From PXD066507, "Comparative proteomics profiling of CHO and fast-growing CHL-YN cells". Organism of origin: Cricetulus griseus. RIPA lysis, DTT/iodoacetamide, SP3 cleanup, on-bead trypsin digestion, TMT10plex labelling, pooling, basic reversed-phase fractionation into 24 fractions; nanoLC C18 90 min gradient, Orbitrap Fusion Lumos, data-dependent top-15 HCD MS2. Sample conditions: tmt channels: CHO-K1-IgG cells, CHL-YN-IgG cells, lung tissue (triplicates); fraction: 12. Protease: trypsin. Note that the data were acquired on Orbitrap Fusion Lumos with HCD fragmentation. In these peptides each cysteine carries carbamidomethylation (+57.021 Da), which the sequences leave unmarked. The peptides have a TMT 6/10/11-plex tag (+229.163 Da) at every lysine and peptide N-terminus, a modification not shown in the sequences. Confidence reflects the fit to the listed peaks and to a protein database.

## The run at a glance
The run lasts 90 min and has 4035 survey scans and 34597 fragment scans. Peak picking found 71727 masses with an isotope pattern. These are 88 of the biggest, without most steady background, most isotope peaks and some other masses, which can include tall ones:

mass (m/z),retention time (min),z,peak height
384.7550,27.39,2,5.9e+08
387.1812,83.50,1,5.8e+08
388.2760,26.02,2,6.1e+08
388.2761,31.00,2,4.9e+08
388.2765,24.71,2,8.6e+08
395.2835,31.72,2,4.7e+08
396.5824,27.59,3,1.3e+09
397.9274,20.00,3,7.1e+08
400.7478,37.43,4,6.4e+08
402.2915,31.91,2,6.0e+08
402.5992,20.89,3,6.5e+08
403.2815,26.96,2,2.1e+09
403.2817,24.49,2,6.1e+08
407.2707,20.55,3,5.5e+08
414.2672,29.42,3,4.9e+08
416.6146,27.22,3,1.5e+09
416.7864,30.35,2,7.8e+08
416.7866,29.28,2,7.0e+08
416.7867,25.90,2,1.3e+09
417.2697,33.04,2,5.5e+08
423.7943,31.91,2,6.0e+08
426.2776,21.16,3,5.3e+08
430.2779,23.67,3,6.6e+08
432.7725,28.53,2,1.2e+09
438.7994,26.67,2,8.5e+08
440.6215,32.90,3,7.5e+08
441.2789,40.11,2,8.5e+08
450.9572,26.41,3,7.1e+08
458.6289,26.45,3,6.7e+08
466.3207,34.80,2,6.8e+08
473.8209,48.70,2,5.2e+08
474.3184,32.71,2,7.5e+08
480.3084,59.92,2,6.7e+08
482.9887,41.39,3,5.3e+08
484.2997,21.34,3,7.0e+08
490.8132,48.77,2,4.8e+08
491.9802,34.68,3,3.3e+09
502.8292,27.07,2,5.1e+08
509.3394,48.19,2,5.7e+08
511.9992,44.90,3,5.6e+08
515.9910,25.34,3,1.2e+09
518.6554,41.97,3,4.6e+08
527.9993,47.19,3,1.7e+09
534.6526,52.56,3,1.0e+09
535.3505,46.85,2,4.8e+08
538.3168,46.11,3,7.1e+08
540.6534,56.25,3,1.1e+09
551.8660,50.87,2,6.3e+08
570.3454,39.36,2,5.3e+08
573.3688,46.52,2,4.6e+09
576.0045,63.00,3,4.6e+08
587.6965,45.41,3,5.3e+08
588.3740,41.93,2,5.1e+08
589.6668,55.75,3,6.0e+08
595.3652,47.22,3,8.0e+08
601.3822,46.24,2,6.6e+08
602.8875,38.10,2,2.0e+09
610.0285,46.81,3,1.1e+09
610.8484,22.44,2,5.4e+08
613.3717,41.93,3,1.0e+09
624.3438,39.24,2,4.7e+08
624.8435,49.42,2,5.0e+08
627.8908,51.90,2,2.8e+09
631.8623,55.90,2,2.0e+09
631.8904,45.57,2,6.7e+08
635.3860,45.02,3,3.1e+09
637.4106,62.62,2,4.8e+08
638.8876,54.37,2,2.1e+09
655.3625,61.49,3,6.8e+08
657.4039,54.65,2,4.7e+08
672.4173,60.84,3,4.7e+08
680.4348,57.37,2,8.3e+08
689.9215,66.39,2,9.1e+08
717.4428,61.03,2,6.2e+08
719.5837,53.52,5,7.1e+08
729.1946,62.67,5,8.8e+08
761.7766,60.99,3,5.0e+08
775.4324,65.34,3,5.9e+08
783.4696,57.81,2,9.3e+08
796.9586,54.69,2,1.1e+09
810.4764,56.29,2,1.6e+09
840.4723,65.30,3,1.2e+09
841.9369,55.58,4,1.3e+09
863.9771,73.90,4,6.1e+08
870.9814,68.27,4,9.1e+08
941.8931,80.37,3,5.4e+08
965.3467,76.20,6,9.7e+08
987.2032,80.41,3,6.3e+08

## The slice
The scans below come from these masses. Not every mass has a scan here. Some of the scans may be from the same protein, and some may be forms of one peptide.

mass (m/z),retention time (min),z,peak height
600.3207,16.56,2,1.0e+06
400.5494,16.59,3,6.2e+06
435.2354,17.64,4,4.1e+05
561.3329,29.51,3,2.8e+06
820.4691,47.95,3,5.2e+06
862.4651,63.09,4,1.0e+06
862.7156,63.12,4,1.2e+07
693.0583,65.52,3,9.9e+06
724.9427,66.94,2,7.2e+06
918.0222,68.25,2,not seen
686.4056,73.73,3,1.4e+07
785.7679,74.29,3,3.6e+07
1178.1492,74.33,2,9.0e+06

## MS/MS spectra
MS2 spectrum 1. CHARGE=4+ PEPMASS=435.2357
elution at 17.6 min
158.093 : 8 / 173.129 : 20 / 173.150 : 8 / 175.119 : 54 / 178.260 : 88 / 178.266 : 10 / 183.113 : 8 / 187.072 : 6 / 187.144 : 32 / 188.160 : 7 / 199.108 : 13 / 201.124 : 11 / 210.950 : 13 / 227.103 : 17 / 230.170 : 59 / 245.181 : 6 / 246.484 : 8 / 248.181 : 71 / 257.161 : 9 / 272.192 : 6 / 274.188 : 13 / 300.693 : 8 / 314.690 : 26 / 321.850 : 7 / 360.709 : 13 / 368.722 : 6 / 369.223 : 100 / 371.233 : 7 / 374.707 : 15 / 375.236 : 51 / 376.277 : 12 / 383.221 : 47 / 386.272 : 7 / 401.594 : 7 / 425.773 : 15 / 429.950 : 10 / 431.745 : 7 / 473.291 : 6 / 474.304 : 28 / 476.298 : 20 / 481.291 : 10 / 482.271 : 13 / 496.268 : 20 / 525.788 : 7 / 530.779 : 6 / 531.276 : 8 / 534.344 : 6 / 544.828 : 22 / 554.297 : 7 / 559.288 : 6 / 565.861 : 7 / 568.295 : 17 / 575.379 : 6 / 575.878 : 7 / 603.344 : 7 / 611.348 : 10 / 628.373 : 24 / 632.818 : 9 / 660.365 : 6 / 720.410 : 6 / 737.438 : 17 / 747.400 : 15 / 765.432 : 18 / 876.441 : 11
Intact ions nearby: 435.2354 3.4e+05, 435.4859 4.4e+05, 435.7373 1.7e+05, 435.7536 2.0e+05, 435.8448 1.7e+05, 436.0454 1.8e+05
Rank 1: RQNHPESGEVTVR - almost certain
Source protein: histone acetyltransferase (Ep300, G3I534)
Annotated peaks:
ion	m/z
y1-NH3	158.093
y1	175.119
whole tag	230.170
y2-NH3	257.161
y2	274.188
b3++	314.690
b4-NH3++	374.707
y3	375.236
b4++	383.221
b1	386.272
b5++	431.745
y4	474.304
b6++	496.268
b7-H2O++	530.779
b7-NH3++	531.276
b8-H2O++	559.288
b8++	568.295
y5	603.344
b3-NH3	611.348
b3	628.373
b9++	632.818
y6	660.365
a4	737.438
y7	747.400
b4	765.432
y8	876.441

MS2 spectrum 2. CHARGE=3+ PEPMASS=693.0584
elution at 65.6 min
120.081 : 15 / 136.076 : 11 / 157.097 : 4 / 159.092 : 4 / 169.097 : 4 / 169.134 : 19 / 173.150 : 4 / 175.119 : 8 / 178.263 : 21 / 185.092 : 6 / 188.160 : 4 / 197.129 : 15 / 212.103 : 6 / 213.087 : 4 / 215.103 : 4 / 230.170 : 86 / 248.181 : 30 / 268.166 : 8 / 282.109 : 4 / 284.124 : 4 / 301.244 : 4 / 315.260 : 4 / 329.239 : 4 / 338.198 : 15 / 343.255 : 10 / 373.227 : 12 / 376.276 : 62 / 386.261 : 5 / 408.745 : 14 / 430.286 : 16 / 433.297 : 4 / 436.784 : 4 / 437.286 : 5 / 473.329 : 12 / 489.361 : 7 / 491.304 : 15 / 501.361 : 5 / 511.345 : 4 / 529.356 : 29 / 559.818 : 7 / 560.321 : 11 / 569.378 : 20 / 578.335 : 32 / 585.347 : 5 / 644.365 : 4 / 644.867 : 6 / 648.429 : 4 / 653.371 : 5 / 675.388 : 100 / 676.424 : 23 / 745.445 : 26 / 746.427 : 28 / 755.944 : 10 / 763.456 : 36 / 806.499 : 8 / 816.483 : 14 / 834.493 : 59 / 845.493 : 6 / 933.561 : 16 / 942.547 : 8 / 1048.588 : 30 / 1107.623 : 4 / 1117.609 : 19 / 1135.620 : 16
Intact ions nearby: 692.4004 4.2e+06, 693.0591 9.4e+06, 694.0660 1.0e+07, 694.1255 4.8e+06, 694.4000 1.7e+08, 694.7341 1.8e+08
Rank 1: LSVFSAVDSPVAPSDK - almost certain
Source protein: Presequence protease, mitochondrial (Pitrm1, G3GR85)
Annotated peaks:
ion	m/z
Imm-F	120.081
int(SP-CO)	157.097
int(AP)	169.097
int(PV-CO)	169.134
int(SP)	185.092
int(PV)	197.129
int(VD)	215.103
whole tag	230.170
int(PVA)	268.166
a1	315.260
y4++	338.198
b1	343.255
y1	376.276
b2	430.286
y2	491.304
a3	501.361
b3-H2O	511.345
b3	529.356
y3-H2O	560.321
y3	578.335
a4	648.429
y4	675.388
b4	676.424
b5-H2O	745.445
y5	746.427
b5	763.456
a6	806.499
b6-H2O	816.483
b6	834.493
y6	845.493
b7	933.561
y7	942.547
b8	1048.588
a9	1107.623
b9-H2O	1117.609
b9	1135.620

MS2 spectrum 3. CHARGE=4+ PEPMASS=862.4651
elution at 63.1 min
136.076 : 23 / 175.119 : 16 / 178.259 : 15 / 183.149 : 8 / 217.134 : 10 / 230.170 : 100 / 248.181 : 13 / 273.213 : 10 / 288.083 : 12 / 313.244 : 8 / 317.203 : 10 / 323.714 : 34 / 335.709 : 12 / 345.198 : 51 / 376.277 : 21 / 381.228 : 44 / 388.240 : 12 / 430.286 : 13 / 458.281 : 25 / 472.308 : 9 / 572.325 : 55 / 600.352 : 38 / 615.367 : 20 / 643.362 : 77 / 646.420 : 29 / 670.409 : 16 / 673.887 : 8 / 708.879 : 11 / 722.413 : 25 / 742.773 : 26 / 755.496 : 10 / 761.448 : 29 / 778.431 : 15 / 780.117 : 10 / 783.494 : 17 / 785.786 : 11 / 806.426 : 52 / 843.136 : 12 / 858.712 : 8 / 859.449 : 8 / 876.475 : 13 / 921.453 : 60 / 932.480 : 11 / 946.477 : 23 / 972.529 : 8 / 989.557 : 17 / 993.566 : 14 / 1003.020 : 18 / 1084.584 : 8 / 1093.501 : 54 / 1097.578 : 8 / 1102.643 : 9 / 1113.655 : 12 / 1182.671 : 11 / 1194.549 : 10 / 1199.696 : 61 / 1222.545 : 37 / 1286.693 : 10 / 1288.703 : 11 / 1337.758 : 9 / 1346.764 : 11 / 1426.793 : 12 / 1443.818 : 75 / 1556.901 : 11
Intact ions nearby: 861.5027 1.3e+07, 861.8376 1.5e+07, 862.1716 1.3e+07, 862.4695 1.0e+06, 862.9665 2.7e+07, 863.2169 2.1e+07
Rank 1: DINAYNGDEPTNKLPFPIIDDKNR - almost certain
Source protein: Peroxiredoxin-6 (Prdx6, A0A8C2LBB3)
Annotated peaks:
ion	m/z
Imm-Y	136.076
y1	175.119
whole tag	230.170
a1	317.203
y3++	323.714
b1	345.198
y4++	381.228
a2	430.286
b2	458.281
int(NK)	472.308
b3	572.325
y8++	600.352
a4	615.367
b4	643.362
y3	646.420
int(PTNK)	670.409
y9++	673.887
y10++	722.413
y15+++	742.773
y4	761.448
a5	778.431
int(PTNKL)	783.494
y16+++	785.786
b5	806.426
y18+++	843.136
y5-NH3	859.449
y5	876.475
y6-NH3	972.529
y6	989.557
y7	1102.643
y15++	1113.655
y8-NH3	1182.671
y8	1199.696
y9	1346.764
y10-NH3	1426.793
y10	1443.818
y11	1556.901

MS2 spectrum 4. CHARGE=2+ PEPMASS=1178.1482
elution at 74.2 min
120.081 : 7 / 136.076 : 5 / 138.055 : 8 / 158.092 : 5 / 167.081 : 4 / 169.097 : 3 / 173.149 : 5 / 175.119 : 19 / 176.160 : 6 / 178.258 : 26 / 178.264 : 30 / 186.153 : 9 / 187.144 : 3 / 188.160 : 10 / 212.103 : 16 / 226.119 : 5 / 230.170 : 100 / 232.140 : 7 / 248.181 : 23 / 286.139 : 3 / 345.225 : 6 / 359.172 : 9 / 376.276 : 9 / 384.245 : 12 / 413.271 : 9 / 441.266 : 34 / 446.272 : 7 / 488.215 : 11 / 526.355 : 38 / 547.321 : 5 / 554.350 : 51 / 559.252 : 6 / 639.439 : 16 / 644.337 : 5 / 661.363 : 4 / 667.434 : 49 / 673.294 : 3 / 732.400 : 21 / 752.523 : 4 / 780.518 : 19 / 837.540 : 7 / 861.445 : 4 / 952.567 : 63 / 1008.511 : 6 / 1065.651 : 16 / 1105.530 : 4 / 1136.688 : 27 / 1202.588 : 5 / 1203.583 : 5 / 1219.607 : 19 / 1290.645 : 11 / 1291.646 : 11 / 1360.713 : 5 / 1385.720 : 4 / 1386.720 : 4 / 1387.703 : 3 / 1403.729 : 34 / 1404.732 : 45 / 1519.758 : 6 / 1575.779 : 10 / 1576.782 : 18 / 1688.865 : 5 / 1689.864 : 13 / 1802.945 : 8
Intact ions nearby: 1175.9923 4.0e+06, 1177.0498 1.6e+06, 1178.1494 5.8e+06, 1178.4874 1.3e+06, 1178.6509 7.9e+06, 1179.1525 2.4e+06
Rank 1: PGGLLLGDLAPNFEANTTIGR - almost certain
Source protein: Peroxiredoxin-6 (Prdx6, A0A8C2LBB3)
Annotated peaks:
ion	m/z
Imm-F	120.081
y1-NH3	158.092
int(AP)	169.097
y1	175.119
int(PN)	212.103
whole tag	230.170
y2	232.140
int(LGD)	286.139
y3	345.225
int(PNF)	359.172
b2	384.245
a3	413.271
b3	441.266
y4	446.272
int(PNFE)	488.215
a4	526.355
y5	547.321
b4	554.350
int(PNFEA)	559.252
a5	639.439
y6-NH3	644.337
y6	661.363
b5	667.434
int(PNFEAN)	673.294
y7	732.400
a6	752.523
b6	780.518
b7	837.540
y8	861.445
b8	952.567
y9	1008.511
b9	1065.651
y10-NH3	1105.530
b10	1136.688
y11-NH3	1202.588
y11-NH3 M+1	1203.583
y11	1219.607
y12	1290.645
y12 M+1	1291.646
y13-H2O	1385.720
y13-H2O M+1	1386.720
y13	1403.729
y13 M+1	1404.732
y15	1575.779
y15 M+1	1576.782
y16	1688.865

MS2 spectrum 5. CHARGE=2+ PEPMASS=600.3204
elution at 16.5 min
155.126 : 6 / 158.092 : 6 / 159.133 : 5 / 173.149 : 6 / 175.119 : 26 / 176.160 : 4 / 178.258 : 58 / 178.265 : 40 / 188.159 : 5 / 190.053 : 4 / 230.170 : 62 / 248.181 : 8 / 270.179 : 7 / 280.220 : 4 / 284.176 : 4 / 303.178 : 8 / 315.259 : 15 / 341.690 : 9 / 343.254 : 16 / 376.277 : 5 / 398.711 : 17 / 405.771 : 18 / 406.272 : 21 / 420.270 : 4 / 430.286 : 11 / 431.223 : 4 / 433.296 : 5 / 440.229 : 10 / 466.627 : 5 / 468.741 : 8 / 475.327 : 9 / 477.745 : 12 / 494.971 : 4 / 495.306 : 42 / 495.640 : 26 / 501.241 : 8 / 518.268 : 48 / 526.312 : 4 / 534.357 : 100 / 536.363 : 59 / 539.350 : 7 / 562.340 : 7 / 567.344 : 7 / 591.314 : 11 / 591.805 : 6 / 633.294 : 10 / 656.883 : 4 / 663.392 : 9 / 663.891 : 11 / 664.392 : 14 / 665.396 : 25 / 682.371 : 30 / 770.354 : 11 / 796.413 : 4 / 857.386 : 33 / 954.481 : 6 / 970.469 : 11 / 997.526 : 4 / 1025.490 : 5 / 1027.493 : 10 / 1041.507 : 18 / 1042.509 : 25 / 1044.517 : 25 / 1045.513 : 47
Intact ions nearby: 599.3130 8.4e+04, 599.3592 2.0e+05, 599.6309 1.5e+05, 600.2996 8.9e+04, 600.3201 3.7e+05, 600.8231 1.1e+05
Rank 1: LSHDNTGAR - almost certain
Source protein: Presequence protease, mitochondrial (Pitrm1, G3GR85)
Annotated peaks:
ion	m/z
y1-NH3	158.092
y1	175.119
whole tag	230.170
y3	303.178
a1	315.259
b4++	341.690
b1	343.254
b5++	398.711
b2	430.286
b6-H2O++	440.229
b7-H2O++	468.741
b7++	477.745
y5-NH3	501.241
y5	518.268
a3	539.350
b3	567.344
prec-H2O++	591.314
prec-NH3++	591.805
y6	633.294
b4	682.371
y7	770.354
b5	796.413
y8	857.386
b7	954.481

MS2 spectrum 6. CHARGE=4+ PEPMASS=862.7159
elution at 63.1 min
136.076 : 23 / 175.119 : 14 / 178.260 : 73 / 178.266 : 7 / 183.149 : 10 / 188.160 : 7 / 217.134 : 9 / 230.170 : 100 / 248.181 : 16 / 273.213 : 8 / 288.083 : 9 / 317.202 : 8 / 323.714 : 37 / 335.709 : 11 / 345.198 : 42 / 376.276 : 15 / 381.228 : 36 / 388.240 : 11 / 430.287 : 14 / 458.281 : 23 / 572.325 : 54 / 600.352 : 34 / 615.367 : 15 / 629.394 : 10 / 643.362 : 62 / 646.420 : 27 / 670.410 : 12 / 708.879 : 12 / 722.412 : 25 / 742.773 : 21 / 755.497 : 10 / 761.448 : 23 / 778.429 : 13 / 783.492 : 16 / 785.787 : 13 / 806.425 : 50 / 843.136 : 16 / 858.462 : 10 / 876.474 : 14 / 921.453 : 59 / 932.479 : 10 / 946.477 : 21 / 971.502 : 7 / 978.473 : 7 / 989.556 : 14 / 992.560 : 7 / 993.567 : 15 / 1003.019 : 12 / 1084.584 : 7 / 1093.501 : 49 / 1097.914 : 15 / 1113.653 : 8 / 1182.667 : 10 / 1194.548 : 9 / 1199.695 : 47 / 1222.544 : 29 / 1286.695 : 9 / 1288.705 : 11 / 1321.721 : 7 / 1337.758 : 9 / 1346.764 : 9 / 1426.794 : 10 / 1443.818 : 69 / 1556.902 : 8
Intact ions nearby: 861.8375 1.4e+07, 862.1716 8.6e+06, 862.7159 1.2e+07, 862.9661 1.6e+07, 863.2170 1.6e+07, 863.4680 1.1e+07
Relative to scan 3, this peptide measures about 1.00 Da heavier. Recurring here: scan 3's y9, y10, y10++, y11, y15++, y15+++, y16+++ and y18+++.
Rank 1: DINAYN(+0.98)GDEPTNKLPFPIIDDKNR - almost certain
Source protein: Peroxiredoxin-6 (Prdx6, A0A8C2LBB3)
Annotated peaks:
ion	m/z
Imm-Y	136.076
y1	175.119
whole tag	230.170
int(N(+0.98)GD)	288.083
a1	317.202
y3++	323.714
b1	345.198
y4++	381.228
a2	430.287
b2	458.281
b3	572.325
y8++	600.352
a4	615.367
y3-NH3	629.394
b4	643.362
y3	646.420
int(PTNK)	670.410
y10++	722.412
y15+++	742.773
y4	761.448
a5	778.429
int(PTNKL)	783.492
y16+++	785.787
b5	806.425
y18+++	843.136
prec-NH3++++	858.462
y5	876.474
b6	921.453
b13++	946.477
b7	978.473
y6	989.556
b14++	1003.019
b8	1093.501
y15++	1113.653
y8-NH3	1182.667
a9	1194.548
y8	1199.695
b9	1222.544
b19++	1286.695
y19++	1321.721
y9	1346.764
y10-NH3	1426.794
y10	1443.818
y11	1556.902

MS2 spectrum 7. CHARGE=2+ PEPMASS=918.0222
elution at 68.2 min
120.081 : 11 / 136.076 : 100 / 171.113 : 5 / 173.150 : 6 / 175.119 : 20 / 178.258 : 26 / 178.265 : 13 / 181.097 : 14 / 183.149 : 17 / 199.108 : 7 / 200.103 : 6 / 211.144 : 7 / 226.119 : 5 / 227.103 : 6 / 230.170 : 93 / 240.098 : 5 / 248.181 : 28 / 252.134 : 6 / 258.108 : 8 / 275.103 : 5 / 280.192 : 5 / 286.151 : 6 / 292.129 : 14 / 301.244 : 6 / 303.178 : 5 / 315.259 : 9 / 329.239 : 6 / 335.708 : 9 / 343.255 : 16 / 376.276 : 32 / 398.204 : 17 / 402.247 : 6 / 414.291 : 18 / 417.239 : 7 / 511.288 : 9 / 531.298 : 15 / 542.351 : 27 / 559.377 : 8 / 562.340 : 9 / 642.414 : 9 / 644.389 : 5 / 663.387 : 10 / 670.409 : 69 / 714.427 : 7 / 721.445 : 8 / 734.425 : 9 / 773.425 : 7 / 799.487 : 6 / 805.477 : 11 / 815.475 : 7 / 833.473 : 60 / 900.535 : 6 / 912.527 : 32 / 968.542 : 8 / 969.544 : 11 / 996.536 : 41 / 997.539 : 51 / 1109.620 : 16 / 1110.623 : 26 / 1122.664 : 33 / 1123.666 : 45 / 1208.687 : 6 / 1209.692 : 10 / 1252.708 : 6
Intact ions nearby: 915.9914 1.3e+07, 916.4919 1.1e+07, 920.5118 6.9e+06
Rank 1: VSDIEPIMPFTK - highly likely
Source protein: Presequence protease, mitochondrial (Pitrm1, G3GR85)
Annotated peaks:
ion	m/z
Imm-F	120.081
whole tag	230.170
a1	301.244
b1	329.239
y1	376.276
b3	531.298
b4	644.389
y4	721.445
b5	773.425
Probably co-isolated: LAQQYYLVYQEPIPTAQLVQR, charge 3, m/z 917.51; its peaks: y1 175.119, y2 303.178, y3 402.247, b2 414.291, b3 542.351, b4 670.409, y6 714.427, y7 815.475, b5 833.473, y8 912.527, b6 996.536, b7 1109.620, y10 1122.664, b8 1208.687

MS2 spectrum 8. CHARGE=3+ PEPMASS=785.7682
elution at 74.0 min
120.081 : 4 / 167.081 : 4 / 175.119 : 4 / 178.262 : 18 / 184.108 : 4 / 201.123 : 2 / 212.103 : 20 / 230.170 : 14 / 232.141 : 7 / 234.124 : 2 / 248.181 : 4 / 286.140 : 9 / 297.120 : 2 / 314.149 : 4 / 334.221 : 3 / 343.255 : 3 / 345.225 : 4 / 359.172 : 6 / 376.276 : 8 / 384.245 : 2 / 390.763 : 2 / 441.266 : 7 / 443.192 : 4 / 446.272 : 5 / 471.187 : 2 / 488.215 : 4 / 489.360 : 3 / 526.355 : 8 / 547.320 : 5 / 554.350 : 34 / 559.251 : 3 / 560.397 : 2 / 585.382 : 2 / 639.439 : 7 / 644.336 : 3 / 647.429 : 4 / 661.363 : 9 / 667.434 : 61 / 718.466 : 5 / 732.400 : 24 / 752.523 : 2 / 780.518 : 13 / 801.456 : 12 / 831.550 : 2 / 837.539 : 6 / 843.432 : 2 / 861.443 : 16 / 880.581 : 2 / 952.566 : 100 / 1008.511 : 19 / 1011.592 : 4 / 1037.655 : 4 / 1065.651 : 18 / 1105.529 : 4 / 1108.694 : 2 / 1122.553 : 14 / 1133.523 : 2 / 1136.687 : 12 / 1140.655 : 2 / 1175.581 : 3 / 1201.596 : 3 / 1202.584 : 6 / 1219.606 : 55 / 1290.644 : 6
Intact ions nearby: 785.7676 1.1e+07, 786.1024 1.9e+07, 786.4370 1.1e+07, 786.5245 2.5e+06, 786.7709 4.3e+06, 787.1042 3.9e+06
The same neutral mass as scan 4, in a different charge state and at about the same time. The peaks in common include scan 4's y4, y5, y6, y7, y8, y9, y11 and y12.
Rank 1: PGGLLLGDLAPNFEANTTIGR - almost certain
Source protein: Peroxiredoxin-6 (Prdx6, A0A8C2LBB3)
Annotated peaks:
ion	m/z
Imm-F	120.081
y1	175.119
int(PN-CO)	184.108
int(PN)	212.103
whole tag	230.170
y2	232.141
int(LGD)	286.140
y3	345.225
int(PNF)	359.172
b2	384.245
b3	441.266
y4	446.272
int(PNFE)	488.215
a4	526.355
y5	547.320
b4	554.350
int(PNFEA)	559.251
a5	639.439
y6-NH3	644.336
y6	661.363
b5	667.434
y7	732.400
a6	752.523
b6	780.518
b7	837.539
y8-H2O	843.432
y8	861.443
b8	952.566
y9	1008.511
a9	1037.655
b9	1065.651
y10-NH3	1105.529
a10	1108.694
y10	1122.553
b10	1136.687
y11-H2O	1201.596
y11-NH3	1202.584
y11	1219.606
y12	1290.644

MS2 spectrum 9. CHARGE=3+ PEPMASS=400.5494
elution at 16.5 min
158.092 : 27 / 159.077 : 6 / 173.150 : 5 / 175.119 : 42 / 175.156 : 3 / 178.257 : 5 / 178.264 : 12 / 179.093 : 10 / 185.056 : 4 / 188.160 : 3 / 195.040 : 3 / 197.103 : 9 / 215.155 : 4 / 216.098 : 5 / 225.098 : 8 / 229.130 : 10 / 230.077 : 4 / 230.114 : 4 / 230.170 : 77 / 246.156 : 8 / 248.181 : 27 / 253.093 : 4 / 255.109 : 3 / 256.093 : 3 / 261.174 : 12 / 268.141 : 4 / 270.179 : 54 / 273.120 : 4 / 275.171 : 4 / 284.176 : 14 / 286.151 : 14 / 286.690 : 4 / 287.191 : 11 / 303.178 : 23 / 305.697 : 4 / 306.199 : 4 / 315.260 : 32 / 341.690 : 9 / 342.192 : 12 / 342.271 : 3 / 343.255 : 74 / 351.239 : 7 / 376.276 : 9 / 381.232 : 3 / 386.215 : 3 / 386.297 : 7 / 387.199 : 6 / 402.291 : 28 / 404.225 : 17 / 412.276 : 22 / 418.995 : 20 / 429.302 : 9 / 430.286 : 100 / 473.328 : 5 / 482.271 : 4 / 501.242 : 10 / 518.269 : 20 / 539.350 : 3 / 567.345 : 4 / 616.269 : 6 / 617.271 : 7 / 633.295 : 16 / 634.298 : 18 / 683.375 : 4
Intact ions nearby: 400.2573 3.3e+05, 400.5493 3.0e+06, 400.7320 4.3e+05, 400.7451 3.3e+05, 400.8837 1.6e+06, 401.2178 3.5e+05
The same neutral mass as scan 5, in a different charge state and at about the same time. Recurring here: scan 5's b1, b2, b3, b4++, y1, y3, y5 and y6.
Rank 1: LSHDNTGAR - almost certain
Source protein: Presequence protease, mitochondrial (Pitrm1, G3GR85)
Annotated peaks:
ion	m/z
y1-NH3	158.092
int(TG)	159.077
y1	175.119
int(SH-CO)	197.103
int(NT)	216.098
int(SH)	225.098
y2-NH3	229.130
int(DN)	230.077
int(TGA)	230.114
whole tag	230.170
y2	246.156
int(HD)	253.093
int(NTG-H2O)	255.109
int(NTG)	273.120
b3-H2O++	275.171
b3++	284.176
y3-NH3	286.151
y3	303.178
a1	315.260
b4++	341.690
b1	343.255
y4-H2O	386.215
y4-NH3	387.199
a2	402.291
y4	404.225
b2-H2O	412.276
b2	430.286
y5-NH3	501.242
y5	518.269
a3	539.350
b3	567.345
y6-NH3	616.269
y6	633.295

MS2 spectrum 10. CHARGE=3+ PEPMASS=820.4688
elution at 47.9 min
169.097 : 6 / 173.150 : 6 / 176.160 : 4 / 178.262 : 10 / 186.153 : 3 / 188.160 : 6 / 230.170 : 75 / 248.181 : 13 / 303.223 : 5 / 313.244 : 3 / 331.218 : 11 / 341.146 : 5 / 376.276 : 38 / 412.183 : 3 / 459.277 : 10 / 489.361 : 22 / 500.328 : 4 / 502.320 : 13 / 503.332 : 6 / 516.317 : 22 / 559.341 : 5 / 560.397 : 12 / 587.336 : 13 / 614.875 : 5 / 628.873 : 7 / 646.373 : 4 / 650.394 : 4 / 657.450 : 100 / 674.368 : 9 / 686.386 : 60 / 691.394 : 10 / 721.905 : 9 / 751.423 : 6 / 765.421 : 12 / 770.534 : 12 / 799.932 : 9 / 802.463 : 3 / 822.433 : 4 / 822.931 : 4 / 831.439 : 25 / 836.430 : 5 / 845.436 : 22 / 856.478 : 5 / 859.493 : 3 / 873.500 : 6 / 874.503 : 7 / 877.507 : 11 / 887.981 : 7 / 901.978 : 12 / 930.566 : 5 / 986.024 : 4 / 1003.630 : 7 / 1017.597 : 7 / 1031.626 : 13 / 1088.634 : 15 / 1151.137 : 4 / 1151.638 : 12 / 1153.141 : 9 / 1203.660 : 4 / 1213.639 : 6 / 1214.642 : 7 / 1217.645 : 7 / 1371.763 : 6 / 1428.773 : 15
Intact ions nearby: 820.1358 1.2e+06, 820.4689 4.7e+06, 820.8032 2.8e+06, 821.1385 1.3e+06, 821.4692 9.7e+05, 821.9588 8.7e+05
Rank 1: TQQSKPQDASCLPALK - almost certain
Source protein: Presequence protease, mitochondrial (Pitrm1, G3GR85)
Annotated peaks:
ion	m/z
int(PA)	169.097
whole tag	230.170
a1	303.223
b1	331.218
int(PQD)	341.146
y1	376.276
int(PQDA)	412.183
b2	459.277
y2	489.361
b5++	516.317
a3	559.341
y3	560.397
b3	587.336
b7++	628.873
a4	646.373
y4	657.450
b4	674.368
b8++	686.386
b9++	721.905
b10++	765.421
y5	770.534
b11-H2O++	836.430
b11++	845.436
b12++	901.978
y6	930.566
b14++	986.024
a5	1003.630
y7	1017.597
b5	1031.626
y8	1088.634
y9	1203.660
b8	1371.763
y11	1428.773

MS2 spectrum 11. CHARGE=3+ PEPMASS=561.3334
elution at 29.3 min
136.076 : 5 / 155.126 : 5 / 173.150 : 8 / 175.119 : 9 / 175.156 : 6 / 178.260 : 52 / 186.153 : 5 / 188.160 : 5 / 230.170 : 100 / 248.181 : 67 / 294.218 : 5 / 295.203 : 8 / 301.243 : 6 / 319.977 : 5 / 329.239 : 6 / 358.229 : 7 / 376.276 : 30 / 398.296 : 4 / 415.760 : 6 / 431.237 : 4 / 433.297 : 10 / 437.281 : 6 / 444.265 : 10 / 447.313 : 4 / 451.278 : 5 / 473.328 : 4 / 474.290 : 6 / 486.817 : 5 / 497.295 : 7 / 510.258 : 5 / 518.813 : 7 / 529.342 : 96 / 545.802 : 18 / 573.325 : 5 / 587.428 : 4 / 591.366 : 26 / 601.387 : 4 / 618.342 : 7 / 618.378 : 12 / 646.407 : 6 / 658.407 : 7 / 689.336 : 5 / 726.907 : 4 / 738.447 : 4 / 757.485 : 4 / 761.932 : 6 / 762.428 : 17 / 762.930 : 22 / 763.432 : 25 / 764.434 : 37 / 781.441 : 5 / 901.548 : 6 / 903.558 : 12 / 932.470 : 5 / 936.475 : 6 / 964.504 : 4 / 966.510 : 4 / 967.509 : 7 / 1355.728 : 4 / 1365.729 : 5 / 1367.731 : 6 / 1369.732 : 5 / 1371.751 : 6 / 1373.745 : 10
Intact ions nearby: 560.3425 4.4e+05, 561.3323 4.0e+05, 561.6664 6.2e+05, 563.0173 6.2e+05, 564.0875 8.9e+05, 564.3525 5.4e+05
Rank 1: EKGGAYGGGAK - highly likely
Source protein: Presequence protease, mitochondrial (Pitrm1, G3GR85)
Annotated peaks:
ion	m/z
Imm-Y	136.076
whole tag	230.170
y1	376.276
b4++	415.760
y2	447.313
b5++	451.278
b9++	618.342
y5	618.378
y6	781.441
b5	901.548

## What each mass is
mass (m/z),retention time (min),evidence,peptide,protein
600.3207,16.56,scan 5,LSHDNTGAR,Pitrm1
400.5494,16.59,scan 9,LSHDNTGAR,Pitrm1
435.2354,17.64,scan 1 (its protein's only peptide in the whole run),RQNHPESGEVTVR,Ep300 (rests on one peptide)
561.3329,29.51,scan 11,EKGGAYGGGAK,Pitrm1
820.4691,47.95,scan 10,TQQSKPQDASCLPALK,Pitrm1
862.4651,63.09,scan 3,DINAYNGDEPTNKLPFPIIDDKNR,Prdx6
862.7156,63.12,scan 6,DINAYN(+0.98)GDEPTNKLPFPIIDDKNR,Prdx6
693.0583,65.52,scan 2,LSVFSAVDSPVAPSDK,Pitrm1
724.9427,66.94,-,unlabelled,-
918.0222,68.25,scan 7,VSDIEPIMPFTK,Pitrm1
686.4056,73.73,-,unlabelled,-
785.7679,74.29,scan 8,PGGLLLGDLAPNFEANTTIGR,Prdx6
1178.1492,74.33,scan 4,PGGLLLGDLAPNFEANTTIGR,Prdx6

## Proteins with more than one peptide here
- Scans 2, 5, 7, 9, 10 and 11: 5 peptides of Presequence protease, mitochondrial (Pitrm1, G3GR85). These scans cover residues 67-75, 546-573, 900-910 and 956-971 of its 1036 residues.
- Scans 3, 4, 6 and 8: 2 peptides of Peroxiredoxin-6 (Prdx6, A0A8C2LBB3). These scans cover residues 2-22 and 85-108 of its 224 residues.